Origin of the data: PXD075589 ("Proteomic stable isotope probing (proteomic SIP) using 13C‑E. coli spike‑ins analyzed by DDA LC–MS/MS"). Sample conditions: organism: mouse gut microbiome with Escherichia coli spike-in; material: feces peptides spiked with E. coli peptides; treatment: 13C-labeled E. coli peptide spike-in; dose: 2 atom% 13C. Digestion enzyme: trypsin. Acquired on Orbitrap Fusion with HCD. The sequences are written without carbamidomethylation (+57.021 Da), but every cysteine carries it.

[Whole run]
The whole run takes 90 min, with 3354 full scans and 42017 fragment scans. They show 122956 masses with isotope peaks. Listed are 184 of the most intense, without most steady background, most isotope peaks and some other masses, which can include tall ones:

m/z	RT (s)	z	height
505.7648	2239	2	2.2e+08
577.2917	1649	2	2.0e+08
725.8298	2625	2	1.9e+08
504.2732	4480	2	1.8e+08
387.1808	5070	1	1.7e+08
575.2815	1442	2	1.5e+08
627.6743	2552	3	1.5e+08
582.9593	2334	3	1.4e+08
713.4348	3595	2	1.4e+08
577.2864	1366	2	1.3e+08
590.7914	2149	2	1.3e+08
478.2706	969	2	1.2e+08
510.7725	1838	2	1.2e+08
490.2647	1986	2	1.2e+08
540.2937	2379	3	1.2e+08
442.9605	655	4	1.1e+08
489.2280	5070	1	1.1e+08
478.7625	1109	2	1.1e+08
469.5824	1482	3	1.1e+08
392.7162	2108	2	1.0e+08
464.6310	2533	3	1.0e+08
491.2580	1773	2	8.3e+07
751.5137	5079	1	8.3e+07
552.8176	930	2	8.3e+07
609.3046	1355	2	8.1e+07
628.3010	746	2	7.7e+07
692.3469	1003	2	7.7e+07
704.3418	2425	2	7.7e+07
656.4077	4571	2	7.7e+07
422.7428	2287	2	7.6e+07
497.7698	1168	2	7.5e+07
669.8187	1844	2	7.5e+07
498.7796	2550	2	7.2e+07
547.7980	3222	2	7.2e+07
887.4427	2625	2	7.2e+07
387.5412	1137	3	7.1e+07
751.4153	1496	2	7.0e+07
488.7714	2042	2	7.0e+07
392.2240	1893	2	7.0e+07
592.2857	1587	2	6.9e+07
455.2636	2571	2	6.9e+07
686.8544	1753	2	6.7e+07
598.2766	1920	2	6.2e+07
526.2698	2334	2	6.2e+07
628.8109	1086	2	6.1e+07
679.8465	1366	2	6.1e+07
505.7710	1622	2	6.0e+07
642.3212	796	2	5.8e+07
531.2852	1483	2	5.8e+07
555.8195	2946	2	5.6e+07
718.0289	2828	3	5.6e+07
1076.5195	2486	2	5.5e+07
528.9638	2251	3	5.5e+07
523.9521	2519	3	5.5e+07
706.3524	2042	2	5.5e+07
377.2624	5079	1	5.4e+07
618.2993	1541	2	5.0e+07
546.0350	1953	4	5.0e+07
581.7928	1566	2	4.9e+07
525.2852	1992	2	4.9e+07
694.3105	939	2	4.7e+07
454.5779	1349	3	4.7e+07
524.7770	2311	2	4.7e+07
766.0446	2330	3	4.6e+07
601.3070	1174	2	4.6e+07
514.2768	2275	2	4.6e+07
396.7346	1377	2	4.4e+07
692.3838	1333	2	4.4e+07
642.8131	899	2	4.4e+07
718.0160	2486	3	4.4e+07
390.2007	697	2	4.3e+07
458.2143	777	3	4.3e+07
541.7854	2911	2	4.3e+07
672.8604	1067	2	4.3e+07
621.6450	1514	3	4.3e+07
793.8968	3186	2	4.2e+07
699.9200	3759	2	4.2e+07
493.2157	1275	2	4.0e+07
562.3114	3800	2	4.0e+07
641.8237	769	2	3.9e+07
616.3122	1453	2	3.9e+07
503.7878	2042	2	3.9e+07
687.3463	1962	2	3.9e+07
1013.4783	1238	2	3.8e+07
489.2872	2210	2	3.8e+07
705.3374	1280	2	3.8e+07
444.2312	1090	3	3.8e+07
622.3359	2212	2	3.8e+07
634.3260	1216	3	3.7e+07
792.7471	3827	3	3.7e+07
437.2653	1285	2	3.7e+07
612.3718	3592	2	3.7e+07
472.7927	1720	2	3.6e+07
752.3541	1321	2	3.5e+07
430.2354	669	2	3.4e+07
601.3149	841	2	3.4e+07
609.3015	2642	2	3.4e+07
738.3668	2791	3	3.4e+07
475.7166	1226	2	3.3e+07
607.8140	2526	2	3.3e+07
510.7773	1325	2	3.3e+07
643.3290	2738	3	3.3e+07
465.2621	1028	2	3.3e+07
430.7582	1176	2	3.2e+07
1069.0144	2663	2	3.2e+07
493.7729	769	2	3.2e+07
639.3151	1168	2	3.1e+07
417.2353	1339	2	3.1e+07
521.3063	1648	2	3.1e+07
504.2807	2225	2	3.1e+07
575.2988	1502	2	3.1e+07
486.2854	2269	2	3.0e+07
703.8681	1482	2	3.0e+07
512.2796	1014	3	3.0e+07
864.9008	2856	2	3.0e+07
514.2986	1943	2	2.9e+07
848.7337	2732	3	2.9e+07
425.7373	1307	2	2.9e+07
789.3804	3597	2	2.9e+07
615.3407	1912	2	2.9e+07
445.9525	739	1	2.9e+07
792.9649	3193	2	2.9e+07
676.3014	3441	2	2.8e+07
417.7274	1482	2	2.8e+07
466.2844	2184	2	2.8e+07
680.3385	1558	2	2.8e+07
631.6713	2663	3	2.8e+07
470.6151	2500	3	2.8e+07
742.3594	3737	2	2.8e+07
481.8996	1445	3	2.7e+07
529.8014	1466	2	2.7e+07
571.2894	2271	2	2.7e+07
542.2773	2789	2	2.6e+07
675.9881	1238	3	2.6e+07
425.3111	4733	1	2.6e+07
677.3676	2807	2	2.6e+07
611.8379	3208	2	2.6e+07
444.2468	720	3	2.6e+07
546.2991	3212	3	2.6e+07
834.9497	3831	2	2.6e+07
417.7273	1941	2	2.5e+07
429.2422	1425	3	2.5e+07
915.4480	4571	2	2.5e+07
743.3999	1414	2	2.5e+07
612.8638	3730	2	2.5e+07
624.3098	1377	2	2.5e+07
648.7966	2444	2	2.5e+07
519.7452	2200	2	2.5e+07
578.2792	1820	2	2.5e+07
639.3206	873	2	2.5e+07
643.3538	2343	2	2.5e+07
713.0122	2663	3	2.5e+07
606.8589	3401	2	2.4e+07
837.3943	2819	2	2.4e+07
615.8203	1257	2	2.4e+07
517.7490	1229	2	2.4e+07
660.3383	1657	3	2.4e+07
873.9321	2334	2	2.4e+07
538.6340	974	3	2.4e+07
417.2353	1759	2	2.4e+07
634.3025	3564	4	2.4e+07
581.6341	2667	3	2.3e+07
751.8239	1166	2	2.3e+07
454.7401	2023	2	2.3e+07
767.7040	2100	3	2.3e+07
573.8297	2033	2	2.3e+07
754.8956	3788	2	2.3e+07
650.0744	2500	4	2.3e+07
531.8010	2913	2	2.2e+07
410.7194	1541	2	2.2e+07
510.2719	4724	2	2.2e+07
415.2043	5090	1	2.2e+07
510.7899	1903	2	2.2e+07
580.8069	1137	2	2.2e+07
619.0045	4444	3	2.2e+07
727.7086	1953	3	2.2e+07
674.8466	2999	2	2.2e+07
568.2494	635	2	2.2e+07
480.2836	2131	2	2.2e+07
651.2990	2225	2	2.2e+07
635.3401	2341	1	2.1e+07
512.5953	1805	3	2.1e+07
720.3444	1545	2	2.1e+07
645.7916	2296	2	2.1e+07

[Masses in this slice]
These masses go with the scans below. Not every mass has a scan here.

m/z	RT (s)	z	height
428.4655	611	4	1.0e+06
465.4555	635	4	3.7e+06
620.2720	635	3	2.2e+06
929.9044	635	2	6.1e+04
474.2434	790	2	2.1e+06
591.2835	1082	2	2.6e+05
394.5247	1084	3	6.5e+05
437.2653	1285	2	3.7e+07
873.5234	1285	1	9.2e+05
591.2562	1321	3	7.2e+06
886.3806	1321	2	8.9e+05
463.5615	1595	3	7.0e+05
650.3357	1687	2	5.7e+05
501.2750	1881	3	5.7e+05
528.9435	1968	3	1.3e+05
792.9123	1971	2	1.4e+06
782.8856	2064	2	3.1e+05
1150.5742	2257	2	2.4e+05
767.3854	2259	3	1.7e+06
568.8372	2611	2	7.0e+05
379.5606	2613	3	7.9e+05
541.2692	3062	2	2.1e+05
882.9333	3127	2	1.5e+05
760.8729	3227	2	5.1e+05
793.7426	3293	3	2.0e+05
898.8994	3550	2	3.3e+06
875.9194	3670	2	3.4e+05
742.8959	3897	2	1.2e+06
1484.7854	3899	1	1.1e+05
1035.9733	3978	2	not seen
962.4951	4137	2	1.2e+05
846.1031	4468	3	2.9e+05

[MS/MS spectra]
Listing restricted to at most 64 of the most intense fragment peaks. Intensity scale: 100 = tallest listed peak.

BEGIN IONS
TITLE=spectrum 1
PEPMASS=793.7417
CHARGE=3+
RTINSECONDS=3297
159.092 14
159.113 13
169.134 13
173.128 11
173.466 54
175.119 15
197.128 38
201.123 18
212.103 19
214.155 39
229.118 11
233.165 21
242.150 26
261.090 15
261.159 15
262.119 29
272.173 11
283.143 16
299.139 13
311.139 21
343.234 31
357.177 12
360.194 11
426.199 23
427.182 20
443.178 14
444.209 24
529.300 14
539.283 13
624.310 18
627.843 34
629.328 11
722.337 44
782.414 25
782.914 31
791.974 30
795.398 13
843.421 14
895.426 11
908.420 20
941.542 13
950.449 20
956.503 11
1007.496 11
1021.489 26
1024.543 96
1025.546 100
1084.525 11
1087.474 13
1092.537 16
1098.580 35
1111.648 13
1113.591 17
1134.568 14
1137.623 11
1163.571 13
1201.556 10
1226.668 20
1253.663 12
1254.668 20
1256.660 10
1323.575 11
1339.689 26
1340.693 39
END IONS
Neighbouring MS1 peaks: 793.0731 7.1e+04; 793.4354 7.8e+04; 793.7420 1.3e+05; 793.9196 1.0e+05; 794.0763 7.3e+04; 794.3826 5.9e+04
Interpretation: TKDVITSQLNGSLADIPADEYK as its M+1 isotope (prob. 0.60); something else (prob. 0.40)
Peak assignments: [(722.337, "y6"), (950.449, "y8"), (1021.489, "y9"), (1134.568, "y10"), (1340.693, "b13-NH3")]

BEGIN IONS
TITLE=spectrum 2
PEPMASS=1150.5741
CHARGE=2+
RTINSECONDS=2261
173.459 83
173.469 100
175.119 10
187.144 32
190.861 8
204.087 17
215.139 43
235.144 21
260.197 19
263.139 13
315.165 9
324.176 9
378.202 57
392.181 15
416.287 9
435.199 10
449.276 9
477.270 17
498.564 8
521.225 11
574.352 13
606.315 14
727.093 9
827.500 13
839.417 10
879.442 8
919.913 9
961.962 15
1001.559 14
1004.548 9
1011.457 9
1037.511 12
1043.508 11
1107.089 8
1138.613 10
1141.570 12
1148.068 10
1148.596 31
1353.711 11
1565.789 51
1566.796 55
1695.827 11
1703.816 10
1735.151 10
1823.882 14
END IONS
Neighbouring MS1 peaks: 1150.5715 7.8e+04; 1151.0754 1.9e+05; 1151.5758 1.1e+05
Interpretation: TIYVEEPDSAGHSSGPVSAGVIK (prob. 0.99)
Peak assignments: [(187.144, "a2"), (215.139, "b2"), (235.144, "internal-YV-CO"), (260.197, "y2"), (263.139, "internal-YV"), (315.165, "internal-VSAG"), (378.202, "b3"), (392.181, "internal-YVE"), (416.287, "y4"), (449.276, "a4"), (477.270, "b4"), (521.225, "internal-YVEE"), (574.352, "y6"), (606.315, "b5"), (827.500, "y9"), (1001.559, "y11"), (1043.508, "y21^2"), (1138.613, "y12"), (1141.570, "precursor-H2O^2"), (1353.711, "y15"), (1565.789, "y17"), (1566.796, "y17 isotope"), (1823.882, "y19")]

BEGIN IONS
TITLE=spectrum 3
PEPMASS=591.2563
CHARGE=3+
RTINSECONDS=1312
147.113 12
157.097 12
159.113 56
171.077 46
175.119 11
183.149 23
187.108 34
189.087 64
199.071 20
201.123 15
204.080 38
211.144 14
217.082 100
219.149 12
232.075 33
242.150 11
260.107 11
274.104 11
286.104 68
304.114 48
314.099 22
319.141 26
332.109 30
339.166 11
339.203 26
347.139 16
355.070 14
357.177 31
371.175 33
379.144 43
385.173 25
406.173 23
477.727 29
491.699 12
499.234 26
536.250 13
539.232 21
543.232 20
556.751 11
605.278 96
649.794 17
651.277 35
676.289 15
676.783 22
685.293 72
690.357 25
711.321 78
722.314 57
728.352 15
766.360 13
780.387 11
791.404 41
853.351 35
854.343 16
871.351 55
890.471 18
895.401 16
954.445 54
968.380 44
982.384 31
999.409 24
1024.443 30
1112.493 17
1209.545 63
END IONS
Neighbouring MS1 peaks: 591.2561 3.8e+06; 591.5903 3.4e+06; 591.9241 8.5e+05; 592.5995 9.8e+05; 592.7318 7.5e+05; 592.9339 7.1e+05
Interpretation: TDSVCPLQCPAHSHY (prob. 0.99)
Peak assignments: [(159.113, "internal-SV-CO"), (183.149, "internal-PL-CO"), (187.108, "internal-SV"), (189.087, "a2"), (199.071, "b2-H2O"), (211.144, "internal-PL"), (217.082, "b2"), (242.150, "internal-LQ"), (260.107, "internal-VC"), (286.104, "b3-H2O"), (304.114, "b3"), (319.141, "y2"), (339.203, "internal-PLQ"), (347.139, "internal-SVC"), (371.175, "internal-CPL"), (385.173, "b4-H2O"), (406.173, "y3"), (491.699, "y8-NH3^2"), (499.234, "internal-CPLQ"), (543.232, "y4"), (556.751, "y9^2"), (605.278, "y10^2"), (676.289, "y11-H2O^2"), (676.783, "y11-NH3^2"), (685.293, "y11^2"), (711.321, "y6"), (871.351, "y7"), (982.384, "y8-NH3"), (999.409, "y8"), (1112.493, "y9"), (1209.545, "y10")]

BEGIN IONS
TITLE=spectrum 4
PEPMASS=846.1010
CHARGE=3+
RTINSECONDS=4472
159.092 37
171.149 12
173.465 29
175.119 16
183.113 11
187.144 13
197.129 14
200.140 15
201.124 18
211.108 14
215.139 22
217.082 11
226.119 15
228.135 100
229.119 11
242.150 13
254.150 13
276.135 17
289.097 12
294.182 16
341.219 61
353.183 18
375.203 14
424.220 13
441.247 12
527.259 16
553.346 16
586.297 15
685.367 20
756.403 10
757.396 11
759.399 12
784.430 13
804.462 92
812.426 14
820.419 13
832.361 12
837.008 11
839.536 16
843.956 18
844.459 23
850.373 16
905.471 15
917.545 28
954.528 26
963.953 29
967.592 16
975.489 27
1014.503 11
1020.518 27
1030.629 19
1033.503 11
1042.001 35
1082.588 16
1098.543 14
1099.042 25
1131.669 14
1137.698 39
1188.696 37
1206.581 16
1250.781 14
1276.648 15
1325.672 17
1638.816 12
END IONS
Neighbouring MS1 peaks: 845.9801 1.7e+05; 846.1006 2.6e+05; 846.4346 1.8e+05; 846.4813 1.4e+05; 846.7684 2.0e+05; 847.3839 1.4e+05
Interpretation: VVPQNFVVAEQGGEQGLEYVVFK (prob. 0.80); something else (prob. 0.20)
Peak assignments: [(171.149, "a2"), (197.129, "y3^2"), (294.182, "y2"), (685.367, "b6"), (784.430, "b7"), (1082.588, "y9"), (1325.672, "b13")]

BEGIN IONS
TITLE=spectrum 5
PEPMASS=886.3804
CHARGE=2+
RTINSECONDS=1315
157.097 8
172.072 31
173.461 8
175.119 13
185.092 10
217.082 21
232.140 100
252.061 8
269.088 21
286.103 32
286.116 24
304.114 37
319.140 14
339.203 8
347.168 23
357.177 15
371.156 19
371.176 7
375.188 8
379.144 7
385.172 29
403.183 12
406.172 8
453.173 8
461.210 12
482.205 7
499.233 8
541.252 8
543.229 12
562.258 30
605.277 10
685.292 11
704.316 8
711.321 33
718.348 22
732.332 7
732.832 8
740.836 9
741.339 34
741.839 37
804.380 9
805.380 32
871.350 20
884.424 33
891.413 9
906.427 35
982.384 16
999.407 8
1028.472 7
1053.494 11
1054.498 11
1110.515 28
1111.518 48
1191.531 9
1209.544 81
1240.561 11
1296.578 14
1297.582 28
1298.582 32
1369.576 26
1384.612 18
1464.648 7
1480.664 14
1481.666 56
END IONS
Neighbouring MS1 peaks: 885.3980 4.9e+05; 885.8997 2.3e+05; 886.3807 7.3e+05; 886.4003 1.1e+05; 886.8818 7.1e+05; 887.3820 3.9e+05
The same neutral mass as scan 3, in a different charge state and at about the same time. Shared peaks include that scan's y3, y4, y6, y7, y8, y10, y10^2 and y11^2.
Interpretation: TDSVCPLQCPAHSHY (prob. 0.99)
Peak assignments: [(217.082, "b2"), (286.103, "b3-H2O"), (304.114, "b3"), (319.140, "y2"), (339.203, "internal-PLQ"), (371.176, "internal-CPL"), (375.188, "a4"), (385.172, "b4-H2O"), (403.183, "b4"), (406.172, "y3"), (499.233, "internal-CPLQ"), (543.229, "y4"), (605.277, "y10^2"), (685.292, "y11^2"), (711.321, "y6"), (871.350, "y7"), (982.384, "y8-NH3"), (999.407, "y8"), (1191.531, "y10-H2O"), (1209.544, "y10"), (1369.576, "y11")]

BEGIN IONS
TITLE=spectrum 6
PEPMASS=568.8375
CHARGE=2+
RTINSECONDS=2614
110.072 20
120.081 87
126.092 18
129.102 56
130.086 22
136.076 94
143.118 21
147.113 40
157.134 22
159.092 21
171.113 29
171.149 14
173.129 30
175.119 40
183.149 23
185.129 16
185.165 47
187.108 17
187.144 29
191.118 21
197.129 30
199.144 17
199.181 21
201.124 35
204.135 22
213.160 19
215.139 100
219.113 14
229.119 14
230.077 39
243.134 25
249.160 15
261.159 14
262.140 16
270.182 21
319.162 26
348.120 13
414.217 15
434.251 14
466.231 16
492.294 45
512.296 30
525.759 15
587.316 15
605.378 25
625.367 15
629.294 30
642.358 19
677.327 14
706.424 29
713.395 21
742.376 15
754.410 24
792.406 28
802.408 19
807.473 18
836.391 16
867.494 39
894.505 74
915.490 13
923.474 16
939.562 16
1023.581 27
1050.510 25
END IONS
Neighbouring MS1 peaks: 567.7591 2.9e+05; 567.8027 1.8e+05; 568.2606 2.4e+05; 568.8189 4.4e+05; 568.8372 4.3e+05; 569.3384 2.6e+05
Interpretation: IGVIEHLLDK (prob. 0.75); something else (prob. 0.25)
Peak assignments: [(110.072, "imm(H)"), (129.102, "y1-H2O"), (130.086, "y1-NH3"), (143.118, "a2"), (147.113, "y1"), (171.113, "b2"), (262.140, "y2"), (270.182, "b3"), (434.251, "y7^2"), (512.296, "y9^2"), (625.367, "y5"), (754.410, "y6"), (867.494, "y7"), (1023.581, "y9")]

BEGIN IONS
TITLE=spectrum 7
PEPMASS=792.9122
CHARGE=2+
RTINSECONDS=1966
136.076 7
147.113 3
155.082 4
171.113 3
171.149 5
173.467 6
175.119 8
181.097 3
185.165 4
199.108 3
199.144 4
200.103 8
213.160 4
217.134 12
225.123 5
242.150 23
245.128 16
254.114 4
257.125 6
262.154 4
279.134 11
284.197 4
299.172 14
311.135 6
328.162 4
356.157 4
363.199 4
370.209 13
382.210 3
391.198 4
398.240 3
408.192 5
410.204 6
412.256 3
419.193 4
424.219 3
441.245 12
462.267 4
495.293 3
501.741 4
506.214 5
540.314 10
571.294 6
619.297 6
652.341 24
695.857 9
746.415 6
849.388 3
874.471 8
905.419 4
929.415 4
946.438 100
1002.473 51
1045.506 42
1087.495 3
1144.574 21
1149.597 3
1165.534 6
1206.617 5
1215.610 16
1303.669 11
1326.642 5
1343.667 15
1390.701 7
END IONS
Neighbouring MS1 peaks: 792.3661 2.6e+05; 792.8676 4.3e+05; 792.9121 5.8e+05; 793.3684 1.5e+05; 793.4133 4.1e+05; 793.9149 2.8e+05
Interpretation: LQQAVVPTEIGCNR (prob. 0.99)
Peak assignments: [(171.113, "internal-AV"), (171.149, "internal-VV-CO"), (175.119, "y1"), (181.097, "internal-PT-H2O"), (199.108, "internal-PT"), (199.144, "internal-VV"), (200.103, "internal-QA"), (225.123, "b2-NH3"), (242.150, "b2"), (257.125, "internal-QQ"), (299.172, "internal-QAV"), (328.162, "internal-QQA"), (370.209, "b3"), (398.240, "internal-QAVV"), (424.219, "b4-NH3"), (441.245, "b4"), (506.214, "y4"), (540.314, "b5"), (619.297, "y5"), (849.388, "y7"), (929.415, "y8-NH3"), (946.438, "y8"), (1045.506, "y9"), (1144.574, "y10"), (1215.610, "y11"), (1326.642, "y12-NH3"), (1343.667, "y12")]

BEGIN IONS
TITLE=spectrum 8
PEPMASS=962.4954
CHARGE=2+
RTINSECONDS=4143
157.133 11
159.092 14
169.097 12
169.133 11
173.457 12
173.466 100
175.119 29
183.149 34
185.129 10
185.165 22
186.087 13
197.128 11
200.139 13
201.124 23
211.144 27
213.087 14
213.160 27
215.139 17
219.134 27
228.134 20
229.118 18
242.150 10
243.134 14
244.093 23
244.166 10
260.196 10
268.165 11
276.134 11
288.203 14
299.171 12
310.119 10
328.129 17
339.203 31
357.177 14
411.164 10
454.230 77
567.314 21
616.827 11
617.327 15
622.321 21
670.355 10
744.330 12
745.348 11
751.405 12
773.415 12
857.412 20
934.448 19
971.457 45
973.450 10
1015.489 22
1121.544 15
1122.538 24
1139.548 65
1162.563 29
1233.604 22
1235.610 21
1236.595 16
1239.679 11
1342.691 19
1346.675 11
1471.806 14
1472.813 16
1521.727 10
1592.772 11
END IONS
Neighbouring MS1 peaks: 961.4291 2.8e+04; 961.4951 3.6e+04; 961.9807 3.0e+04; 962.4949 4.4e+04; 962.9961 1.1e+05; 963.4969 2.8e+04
Interpretation: ESGHIGYLNPAPLQDITV (prob. 0.90)
Peak assignments: [(201.124, "y2-H2O"), (219.134, "y2"), (339.203, "internal-PLQ"), (357.177, "internal-LQD"), (411.164, "b4"), (454.230, "internal-PLQD"), (567.314, "internal-PLQDI"), (622.321, "internal-PAPLQD"), (744.330, "b7"), (857.412, "b8"), (971.457, "b9"), (1121.544, "b11-H2O"), (1139.548, "b11"), (1236.595, "b12"), (1592.772, "b15")]

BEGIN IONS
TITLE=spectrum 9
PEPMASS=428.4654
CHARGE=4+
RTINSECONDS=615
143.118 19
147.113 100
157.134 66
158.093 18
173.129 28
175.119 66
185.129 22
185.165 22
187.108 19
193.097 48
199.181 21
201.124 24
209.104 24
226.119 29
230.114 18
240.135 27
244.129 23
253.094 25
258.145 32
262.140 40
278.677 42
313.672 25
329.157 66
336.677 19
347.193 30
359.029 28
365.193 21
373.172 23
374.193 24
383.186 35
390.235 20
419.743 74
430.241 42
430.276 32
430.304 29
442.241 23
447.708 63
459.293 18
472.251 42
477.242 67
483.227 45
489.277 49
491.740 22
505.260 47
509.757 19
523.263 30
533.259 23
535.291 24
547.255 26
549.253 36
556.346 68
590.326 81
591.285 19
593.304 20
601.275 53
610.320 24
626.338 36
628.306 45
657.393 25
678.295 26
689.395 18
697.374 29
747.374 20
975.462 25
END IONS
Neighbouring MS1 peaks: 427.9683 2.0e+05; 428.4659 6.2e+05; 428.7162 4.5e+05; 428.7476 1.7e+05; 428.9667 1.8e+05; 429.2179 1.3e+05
Interpretation: RGDIADHEAQIDKDK (prob. 0.99)
Peak assignments: [(147.113, "y1"), (187.108, "y3-NH3^2"), (244.129, "y2-H2O"), (262.140, "y2"), (329.157, "b3"), (365.193, "y6-NH3^2"), (383.186, "b7^2"), (390.235, "y3"), (442.241, "b4"), (447.708, "b8^2"), (483.227, "b9^2"), (505.260, "y4"), (547.255, "b10^2"), (628.306, "b6")]
Likely co-fragmented peptide: VQHASPAGTYAHTVNR [z=4] - y1 175.119, y4 489.277, b5 523.263, y5 626.338, y6 697.374

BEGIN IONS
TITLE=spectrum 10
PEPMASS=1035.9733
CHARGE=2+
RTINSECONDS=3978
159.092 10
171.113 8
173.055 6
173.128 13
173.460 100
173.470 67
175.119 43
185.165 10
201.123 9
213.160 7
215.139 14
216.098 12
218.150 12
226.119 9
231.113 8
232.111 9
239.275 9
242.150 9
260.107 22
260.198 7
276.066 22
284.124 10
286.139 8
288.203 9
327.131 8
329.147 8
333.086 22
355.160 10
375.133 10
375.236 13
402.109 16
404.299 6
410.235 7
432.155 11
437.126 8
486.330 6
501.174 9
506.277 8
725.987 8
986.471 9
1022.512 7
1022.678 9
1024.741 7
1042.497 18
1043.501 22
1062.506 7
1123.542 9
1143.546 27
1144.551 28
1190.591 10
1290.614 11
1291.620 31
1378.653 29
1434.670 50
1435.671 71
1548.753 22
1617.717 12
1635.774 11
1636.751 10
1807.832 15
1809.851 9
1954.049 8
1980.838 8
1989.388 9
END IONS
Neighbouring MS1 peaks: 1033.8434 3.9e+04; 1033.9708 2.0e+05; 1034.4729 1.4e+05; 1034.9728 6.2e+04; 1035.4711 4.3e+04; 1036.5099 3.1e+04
Interpretation: no peptide assigned

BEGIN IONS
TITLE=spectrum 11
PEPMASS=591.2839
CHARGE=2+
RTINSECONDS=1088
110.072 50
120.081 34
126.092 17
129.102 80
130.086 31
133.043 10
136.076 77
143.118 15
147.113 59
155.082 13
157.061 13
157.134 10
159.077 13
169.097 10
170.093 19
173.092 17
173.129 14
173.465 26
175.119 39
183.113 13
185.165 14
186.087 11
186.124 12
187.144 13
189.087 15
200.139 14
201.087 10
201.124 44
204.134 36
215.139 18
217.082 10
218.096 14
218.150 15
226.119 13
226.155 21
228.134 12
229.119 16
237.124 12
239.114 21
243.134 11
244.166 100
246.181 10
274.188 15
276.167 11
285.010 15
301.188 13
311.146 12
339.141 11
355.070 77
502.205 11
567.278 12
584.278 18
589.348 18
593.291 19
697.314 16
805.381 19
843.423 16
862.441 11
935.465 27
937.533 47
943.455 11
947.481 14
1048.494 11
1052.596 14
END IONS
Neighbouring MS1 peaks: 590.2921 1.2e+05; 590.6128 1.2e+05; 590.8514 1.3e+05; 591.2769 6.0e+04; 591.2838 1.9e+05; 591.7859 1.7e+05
Interpretation: GSGHYITFDGK (prob. 0.99)
Peak assignments: [(110.072, "imm(H)"), (120.081, "imm(F)"), (129.102, "y1-H2O"), (130.086, "y1-NH3"), (136.076, "imm(Y)"), (147.113, "y1"), (186.124, "y2-H2O"), (204.134, "y2"), (311.146, "a4"), (339.141, "b4"), (502.205, "b5"), (567.278, "y5"), (843.423, "y7")]

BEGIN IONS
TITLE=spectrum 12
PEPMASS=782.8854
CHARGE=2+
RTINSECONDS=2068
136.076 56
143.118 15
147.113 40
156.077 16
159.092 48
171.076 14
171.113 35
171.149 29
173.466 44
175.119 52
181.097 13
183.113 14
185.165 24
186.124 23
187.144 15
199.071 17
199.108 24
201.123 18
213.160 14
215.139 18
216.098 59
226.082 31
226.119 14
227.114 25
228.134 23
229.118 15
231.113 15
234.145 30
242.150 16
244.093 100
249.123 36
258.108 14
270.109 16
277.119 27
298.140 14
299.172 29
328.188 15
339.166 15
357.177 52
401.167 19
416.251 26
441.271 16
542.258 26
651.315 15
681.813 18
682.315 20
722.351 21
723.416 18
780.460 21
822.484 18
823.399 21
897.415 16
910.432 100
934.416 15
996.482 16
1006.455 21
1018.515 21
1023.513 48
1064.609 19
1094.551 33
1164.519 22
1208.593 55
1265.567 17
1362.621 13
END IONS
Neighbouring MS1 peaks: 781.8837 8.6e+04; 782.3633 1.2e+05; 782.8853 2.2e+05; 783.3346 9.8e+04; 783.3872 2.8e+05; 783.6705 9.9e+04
Interpretation: NEINAISTACSSGLK (prob. 0.99)
Peak assignments: [(147.113, "y1"), (216.098, "a2"), (226.082, "b2-H2O"), (244.093, "b2"), (299.172, "internal-INA"), (339.166, "b3-H2O"), (357.177, "b3"), (542.258, "b5"), (651.315, "y6"), (722.351, "y7"), (823.399, "y8"), (910.432, "y9"), (1023.513, "y10"), (1094.551, "y11"), (1208.593, "y12")]

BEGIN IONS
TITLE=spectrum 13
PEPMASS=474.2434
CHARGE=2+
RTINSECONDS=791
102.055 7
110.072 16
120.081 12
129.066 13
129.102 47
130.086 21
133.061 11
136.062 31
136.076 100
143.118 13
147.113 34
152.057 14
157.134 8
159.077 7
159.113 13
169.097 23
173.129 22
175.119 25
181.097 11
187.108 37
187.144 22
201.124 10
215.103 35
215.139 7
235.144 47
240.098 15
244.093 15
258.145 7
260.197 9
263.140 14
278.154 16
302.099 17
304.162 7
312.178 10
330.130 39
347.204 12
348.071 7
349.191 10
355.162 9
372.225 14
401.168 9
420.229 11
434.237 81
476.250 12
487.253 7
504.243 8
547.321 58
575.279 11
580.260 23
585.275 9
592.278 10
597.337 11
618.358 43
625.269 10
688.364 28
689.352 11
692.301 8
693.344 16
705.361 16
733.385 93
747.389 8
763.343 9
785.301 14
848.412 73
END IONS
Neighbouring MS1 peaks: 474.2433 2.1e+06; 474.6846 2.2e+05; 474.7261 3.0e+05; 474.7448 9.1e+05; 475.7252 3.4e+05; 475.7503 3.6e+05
Interpretation: VDDALSATR (prob. 0.99)
Peak assignments: [(175.119, "y1"), (187.108, "a2"), (215.103, "b2"), (302.099, "internal-DDA"), (330.130, "b3"), (347.204, "y3"), (401.168, "b4"), (434.237, "y4"), (547.321, "y5"), (618.358, "y6"), (733.385, "y7"), (848.412, "y8")]

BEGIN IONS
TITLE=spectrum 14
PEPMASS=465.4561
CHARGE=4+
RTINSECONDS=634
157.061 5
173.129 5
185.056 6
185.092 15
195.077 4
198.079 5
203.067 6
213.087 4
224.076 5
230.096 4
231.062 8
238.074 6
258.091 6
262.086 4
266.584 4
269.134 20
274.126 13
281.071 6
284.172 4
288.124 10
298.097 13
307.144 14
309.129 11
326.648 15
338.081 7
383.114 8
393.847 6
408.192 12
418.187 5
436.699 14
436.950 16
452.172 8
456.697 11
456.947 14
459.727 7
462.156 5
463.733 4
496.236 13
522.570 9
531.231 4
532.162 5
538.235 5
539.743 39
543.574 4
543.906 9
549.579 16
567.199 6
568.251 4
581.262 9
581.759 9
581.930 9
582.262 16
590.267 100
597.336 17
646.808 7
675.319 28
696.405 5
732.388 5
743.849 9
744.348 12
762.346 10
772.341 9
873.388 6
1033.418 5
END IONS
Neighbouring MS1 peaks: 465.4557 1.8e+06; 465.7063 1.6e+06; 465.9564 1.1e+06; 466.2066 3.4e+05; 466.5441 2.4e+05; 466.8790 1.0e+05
Interpretation: DPCHGITCRPQETCK (prob. 0.99)
Peak assignments: [(185.092, "a2"), (195.077, "b2-H2O"), (213.087, "b2"), (230.096, "internal-PC-CO"), (258.091, "internal-PC"), (262.086, "internal-TC"), (298.097, "internal-CH"), (307.144, "y2"), (393.847, "y9^3"), (408.192, "y3"), (418.187, "internal-TCR"), (436.699, "y14^4"), (436.950, "y14^4 isotope"), (452.172, "internal-PCHG"), (459.727, "y7^2"), (496.236, "y12^3"), (531.231, "y8-NH3^2"), (539.743, "y8^2"), (549.579, "y13^3"), (567.199, "b5"), (581.262, "y9-H2O^2"), (581.759, "y9-NH3^2"), (581.930, "y14^3"), (582.262, "y14^3 isotope"), (590.267, "y9^2"), (646.808, "y10^2"), (675.319, "y11^2"), (743.849, "y12^2"), (744.348, "y12^2 isotope"), (762.346, "y6")]

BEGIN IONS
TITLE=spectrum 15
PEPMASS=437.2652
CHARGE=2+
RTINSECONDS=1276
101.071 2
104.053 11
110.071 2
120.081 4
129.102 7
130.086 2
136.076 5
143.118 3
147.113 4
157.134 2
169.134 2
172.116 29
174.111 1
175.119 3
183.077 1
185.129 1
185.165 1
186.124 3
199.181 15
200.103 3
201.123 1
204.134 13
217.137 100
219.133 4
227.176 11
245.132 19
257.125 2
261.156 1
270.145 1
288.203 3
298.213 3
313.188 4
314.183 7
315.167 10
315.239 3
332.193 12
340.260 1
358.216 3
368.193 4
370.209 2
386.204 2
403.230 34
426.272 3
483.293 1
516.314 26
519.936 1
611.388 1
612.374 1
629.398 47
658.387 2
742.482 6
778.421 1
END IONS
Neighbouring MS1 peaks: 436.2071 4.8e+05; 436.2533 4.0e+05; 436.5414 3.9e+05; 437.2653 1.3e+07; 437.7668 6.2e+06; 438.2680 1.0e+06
Interpretation: MIIIAQGK (prob. 0.99)
Peak assignments: [(101.071, "imm(Q)"), (104.053, "imm(M)"), (129.102, "y1-H2O"), (130.086, "y1-NH3"), (147.113, "y1"), (157.134, "internal-IA-CO"), (185.129, "internal-IA"), (186.124, "y2-H2O"), (199.181, "internal-II-CO"), (200.103, "internal-AQ"), (204.134, "y2"), (217.137, "a2"), (227.176, "internal-II"), (245.132, "b2"), (257.125, "internal-AQG"), (298.213, "internal-IIA"), (313.188, "internal-IAQ"), (314.183, "y3-H2O"), (315.167, "y3-NH3"), (332.193, "y3"), (340.260, "internal-III"), (358.216, "b3"), (370.209, "internal-IAQG"), (386.204, "y4-NH3"), (403.230, "y4"), (426.272, "internal-IIAQ"), (516.314, "y5"), (612.374, "y6-NH3"), (629.398, "y6"), (742.482, "y7")]

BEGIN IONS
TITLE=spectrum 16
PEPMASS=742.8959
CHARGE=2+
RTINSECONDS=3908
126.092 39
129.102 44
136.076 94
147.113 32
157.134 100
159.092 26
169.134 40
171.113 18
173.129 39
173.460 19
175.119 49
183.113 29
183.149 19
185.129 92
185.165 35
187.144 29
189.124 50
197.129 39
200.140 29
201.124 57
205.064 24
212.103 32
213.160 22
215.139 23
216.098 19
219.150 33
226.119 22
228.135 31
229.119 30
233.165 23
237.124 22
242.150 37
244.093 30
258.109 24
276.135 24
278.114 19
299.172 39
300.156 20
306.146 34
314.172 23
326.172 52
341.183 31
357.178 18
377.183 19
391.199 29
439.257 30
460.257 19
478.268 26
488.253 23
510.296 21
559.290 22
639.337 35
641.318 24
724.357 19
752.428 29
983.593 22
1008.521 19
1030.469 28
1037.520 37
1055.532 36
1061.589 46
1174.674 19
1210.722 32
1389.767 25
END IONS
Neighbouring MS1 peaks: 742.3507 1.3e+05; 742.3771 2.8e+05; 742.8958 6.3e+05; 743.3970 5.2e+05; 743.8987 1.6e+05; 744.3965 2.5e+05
Interpretation: LAEPVELSDTIQVA (prob. 0.99)
Peak assignments: [(157.134, "a2"), (171.113, "y2-H2O"), (185.129, "b2"), (189.124, "y2"), (299.172, "y3-H2O"), (300.156, "y3-NH3"), (314.172, "b3"), (326.172, "internal-EPV"), (439.257, "internal-PVEL"), (510.296, "b5"), (639.337, "b6"), (641.318, "internal-PVELSD"), (752.428, "b7"), (1037.520, "b10-H2O"), (1055.532, "b10")]

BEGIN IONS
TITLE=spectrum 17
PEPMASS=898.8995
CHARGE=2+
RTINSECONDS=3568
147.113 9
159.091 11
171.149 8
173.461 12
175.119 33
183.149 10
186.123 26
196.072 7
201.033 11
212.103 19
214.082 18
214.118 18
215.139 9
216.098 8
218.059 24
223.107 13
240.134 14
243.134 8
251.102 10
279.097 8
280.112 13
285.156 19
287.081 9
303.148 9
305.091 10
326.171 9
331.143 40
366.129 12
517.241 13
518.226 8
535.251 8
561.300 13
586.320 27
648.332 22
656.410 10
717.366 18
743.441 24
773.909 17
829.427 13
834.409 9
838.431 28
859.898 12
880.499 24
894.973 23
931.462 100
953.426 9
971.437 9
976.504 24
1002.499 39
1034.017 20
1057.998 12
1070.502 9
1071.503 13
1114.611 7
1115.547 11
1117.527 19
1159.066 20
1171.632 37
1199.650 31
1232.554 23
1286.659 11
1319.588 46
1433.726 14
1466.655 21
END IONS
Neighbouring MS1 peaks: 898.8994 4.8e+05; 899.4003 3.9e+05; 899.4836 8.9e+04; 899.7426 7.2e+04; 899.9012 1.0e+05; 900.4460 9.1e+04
Interpretation: LGCFSDDAPWSGTLDR (prob. 0.99)
Peak assignments: [(159.091, "imm(W)"), (175.119, "y1"), (303.148, "a3"), (331.143, "b3"), (561.300, "y5"), (648.332, "y6"), (834.409, "y7"), (931.462, "y8"), (1002.499, "y9"), (1117.527, "y10"), (1232.554, "y11"), (1319.588, "y12"), (1466.655, "y13")]

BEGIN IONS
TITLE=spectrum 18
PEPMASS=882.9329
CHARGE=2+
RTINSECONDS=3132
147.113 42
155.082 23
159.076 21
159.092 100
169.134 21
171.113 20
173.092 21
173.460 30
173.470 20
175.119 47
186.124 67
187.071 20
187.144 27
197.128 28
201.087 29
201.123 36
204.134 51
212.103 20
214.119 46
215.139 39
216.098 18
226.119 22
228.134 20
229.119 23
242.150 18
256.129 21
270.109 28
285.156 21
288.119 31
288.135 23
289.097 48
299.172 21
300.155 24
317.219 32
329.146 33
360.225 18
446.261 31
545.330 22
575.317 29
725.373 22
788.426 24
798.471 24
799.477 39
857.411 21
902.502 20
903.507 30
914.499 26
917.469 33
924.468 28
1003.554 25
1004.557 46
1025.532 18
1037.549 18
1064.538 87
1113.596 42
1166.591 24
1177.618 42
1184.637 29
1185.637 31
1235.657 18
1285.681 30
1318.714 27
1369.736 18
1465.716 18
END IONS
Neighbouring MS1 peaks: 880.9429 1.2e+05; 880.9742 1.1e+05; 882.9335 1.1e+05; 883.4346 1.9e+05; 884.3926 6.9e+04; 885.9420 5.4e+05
Interpretation: unassigned

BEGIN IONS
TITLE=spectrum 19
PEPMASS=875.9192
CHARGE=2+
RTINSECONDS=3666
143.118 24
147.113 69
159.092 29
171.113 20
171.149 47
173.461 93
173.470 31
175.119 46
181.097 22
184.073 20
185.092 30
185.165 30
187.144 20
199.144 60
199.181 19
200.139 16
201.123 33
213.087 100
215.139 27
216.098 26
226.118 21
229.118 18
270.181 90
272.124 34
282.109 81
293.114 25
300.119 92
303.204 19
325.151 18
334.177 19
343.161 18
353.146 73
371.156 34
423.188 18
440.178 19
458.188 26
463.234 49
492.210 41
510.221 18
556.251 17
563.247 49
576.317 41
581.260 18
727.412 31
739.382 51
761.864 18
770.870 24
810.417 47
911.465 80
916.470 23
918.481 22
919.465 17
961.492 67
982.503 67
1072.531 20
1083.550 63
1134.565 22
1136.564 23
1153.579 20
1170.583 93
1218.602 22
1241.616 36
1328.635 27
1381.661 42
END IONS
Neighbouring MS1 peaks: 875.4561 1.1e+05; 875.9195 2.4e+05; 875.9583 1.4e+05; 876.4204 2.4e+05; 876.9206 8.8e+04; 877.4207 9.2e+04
Interpretation: (pyro)-QVPDSASTATAYLCGVK (prob. 0.99)
Peak assignments: [(147.113, "y1"), (282.109, "internal-PDS-H2O"), (300.119, "internal-PDS"), (303.204, "y3"), (371.156, "internal-PDSA"), (423.188, "b4"), (458.188, "internal-PDSAS"), (463.234, "y4"), (492.210, "b5-H2O"), (510.221, "b5"), (563.247, "b6-H2O"), (576.317, "y5"), (581.260, "b6"), (739.382, "y6"), (761.864, "y15-H2O^2"), (770.870, "y15^2"), (810.417, "y7"), (911.465, "y8"), (982.503, "y9"), (1083.550, "y10"), (1170.583, "y11"), (1241.616, "y12")]

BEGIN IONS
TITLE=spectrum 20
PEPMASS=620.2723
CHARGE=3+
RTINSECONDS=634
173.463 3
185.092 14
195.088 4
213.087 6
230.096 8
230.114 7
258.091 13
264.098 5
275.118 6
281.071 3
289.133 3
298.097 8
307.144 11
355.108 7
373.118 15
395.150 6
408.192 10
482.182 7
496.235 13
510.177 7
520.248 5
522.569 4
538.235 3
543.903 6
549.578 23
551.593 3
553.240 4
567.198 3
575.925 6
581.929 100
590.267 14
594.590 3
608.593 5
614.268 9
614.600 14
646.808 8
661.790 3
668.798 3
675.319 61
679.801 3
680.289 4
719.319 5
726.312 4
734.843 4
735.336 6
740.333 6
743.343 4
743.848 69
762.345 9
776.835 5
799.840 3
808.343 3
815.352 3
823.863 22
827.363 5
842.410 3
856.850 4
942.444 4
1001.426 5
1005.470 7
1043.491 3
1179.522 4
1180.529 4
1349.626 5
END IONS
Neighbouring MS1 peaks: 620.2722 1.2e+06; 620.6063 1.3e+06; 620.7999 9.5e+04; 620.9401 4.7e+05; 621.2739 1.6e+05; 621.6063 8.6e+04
Same neutral mass as scan 14, in a different charge state and at about the same time. Recurring here: that scan's y6, y9^2, y10^2, y11^2, y12^2, y12^3, y13^3 and y14^3.
Interpretation: DPCHGITCRPQETCK (prob. 0.99)
Peak assignments: [(185.092, "a2"), (195.088, "internal-HG"), (213.087, "b2"), (230.096, "internal-PC-CO"), (258.091, "internal-PC"), (289.133, "y2-H2O"), (298.097, "internal-CH"), (307.144, "y2"), (355.108, "b3-H2O"), (373.118, "b3"), (395.150, "internal-PCH"), (408.192, "y3"), (482.182, "a4"), (496.235, "y12^3"), (510.177, "b4"), (549.578, "y13^3"), (567.198, "b5"), (581.929, "y14^3"), (590.267, "y9^2"), (614.268, "precursor-H2O^3"), (614.600, "precursor-NH3^3"), (646.808, "y10^2"), (661.790, "b11^2"), (675.319, "y11^2"), (726.312, "b12^2"), (734.843, "y12-H2O^2"), (735.336, "y12-NH3^2"), (743.848, "y12^2"), (762.345, "y6"), (776.835, "b13^2"), (815.352, "y13-NH3^2"), (823.863, "y13^2"), (856.850, "b14^2"), (1179.522, "y9"), (1180.529, "y9 isotope"), (1349.626, "y11")]

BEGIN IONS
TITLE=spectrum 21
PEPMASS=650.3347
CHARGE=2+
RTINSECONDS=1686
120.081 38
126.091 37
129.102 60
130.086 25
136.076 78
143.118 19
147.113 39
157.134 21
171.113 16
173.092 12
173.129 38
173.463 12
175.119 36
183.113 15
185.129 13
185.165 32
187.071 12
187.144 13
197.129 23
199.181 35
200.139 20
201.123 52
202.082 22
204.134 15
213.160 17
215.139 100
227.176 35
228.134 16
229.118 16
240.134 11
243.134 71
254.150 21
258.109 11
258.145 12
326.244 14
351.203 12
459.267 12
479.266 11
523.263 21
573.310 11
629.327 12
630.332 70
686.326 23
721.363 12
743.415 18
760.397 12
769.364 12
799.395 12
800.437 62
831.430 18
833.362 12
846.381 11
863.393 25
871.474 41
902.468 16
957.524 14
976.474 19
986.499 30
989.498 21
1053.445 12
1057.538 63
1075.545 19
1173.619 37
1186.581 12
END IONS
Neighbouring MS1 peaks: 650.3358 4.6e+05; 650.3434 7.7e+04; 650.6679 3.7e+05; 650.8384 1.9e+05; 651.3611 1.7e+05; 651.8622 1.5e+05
Interpretation: IEADAGLGNGGLGR (prob. 0.99)
Peak assignments: [(175.119, "y1"), (215.139, "a2"), (228.134, "internal-GLG"), (243.134, "b2"), (258.109, "internal-ADA"), (459.267, "y5"), (573.310, "y6"), (630.332, "y7"), (743.415, "y8"), (800.437, "y9"), (871.474, "y10"), (986.499, "y11"), (1057.538, "y12"), (1186.581, "y13")]

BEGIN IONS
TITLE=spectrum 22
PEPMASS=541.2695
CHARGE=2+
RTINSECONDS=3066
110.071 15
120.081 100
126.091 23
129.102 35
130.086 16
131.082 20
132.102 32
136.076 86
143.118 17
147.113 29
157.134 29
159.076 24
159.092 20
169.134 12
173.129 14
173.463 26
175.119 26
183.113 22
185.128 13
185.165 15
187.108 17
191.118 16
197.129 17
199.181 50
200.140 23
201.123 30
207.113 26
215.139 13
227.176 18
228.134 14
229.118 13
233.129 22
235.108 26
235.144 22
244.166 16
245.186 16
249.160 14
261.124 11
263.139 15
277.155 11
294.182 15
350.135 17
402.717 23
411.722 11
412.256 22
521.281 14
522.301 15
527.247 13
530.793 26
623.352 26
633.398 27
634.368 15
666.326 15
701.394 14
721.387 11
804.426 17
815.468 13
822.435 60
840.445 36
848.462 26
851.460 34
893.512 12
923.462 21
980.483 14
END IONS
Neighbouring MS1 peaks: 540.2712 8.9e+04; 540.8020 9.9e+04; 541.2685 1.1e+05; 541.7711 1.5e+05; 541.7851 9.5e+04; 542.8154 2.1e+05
Interpretation: TGGSLDAWFK (prob. 0.99)
Peak assignments: [(120.081, "imm(F)"), (129.102, "y1-H2O"), (130.086, "y1-NH3"), (131.082, "a2"), (147.113, "y1"), (159.076, "b2"), (159.092, "imm(W)"), (277.155, "y2-NH3"), (294.182, "y2"), (666.326, "y5"), (923.462, "y8"), (980.483, "y9")]

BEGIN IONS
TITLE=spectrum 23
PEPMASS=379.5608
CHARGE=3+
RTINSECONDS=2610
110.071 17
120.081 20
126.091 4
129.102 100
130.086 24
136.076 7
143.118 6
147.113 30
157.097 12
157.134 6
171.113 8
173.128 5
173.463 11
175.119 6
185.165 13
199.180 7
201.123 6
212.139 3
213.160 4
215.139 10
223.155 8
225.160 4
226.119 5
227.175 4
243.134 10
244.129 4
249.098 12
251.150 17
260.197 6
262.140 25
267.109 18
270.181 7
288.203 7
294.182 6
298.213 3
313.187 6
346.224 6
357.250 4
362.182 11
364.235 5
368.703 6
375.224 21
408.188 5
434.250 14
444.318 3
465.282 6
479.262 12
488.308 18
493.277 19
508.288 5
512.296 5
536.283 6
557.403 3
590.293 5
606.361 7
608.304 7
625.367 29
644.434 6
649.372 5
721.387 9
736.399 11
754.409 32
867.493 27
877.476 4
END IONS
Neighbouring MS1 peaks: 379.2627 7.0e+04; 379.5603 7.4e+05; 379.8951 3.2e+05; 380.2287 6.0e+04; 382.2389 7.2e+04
Interpretation: IGVIEHLLDK (prob. 0.75); something else (prob. 0.25)
Peak assignments: [(110.071, "imm(H)"), (129.102, "y1-H2O"), (130.086, "y1-NH3"), (143.118, "a2"), (147.113, "y1"), (157.097, "internal-GV"), (171.113, "b2"), (185.165, "internal-VI-CO"), (199.180, "internal-LL-CO"), (213.160, "internal-VI"), (215.139, "internal-IE-CO"), (223.155, "internal-HL-CO"), (227.175, "internal-LL"), (243.134, "internal-IE"), (244.129, "y2-H2O"), (249.098, "internal-EH-H2O"), (251.150, "internal-HL"), (262.140, "y2"), (267.109, "internal-EH"), (270.181, "b3"), (313.187, "y5^2"), (364.235, "internal-HLL"), (368.703, "y6-H2O^2"), (375.224, "y3"), (434.250, "y7^2"), (479.262, "internal-VIEH"), (488.308, "y4"), (493.277, "internal-IEHL"), (512.296, "y9^2"), (625.367, "y5"), (649.372, "b6"), (736.399, "y6-H2O"), (754.409, "y6"), (867.493, "y7")]

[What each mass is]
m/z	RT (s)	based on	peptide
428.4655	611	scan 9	RGDIADHEAQIDKDK
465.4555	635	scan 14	DPCHGITCRPQETCK
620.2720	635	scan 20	DPCHGITCRPQETCK
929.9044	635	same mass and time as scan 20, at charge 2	DPCHGITCRPQETCK
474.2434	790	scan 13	VDDALSATR
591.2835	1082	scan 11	GSGHYITFDGK
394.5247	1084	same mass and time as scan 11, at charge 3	GSGHYITFDGK
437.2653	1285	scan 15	MIIIAQGK
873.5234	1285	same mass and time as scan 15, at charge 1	MIIIAQGK
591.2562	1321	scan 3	TDSVCPLQCPAHSHY
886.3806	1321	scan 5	TDSVCPLQCPAHSHY
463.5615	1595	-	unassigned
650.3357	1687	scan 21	IEADAGLGNGGLGR
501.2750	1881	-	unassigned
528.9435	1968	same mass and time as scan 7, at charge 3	LQQAVVPTEIGCNR
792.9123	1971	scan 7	LQQAVVPTEIGCNR
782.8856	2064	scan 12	NEINAISTACSSGLK
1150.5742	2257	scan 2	TIYVEEPDSAGHSSGPVSAGVIK
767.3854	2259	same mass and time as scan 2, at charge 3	TIYVEEPDSAGHSSGPVSAGVIK
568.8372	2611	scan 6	IGVIEHLLDK (uncertain)
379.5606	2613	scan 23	IGVIEHLLDK (uncertain)
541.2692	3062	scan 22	TGGSLDAWFK
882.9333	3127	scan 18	unassigned
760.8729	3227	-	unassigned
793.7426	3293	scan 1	TKDVITSQLNGSLADIPADEYK as its M+1 isotope (uncertain)
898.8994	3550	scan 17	LGCFSDDAPWSGTLDR
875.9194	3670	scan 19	(pyro)-QVPDSASTATAYLCGVK
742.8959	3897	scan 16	LAEPVELSDTIQVA
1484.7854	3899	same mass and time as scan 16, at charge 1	LAEPVELSDTIQVA
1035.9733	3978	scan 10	unassigned
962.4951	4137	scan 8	ESGHIGYLNPAPLQDITV
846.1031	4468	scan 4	VVPQNFVVAEQGGEQGLEYVVFK (uncertain)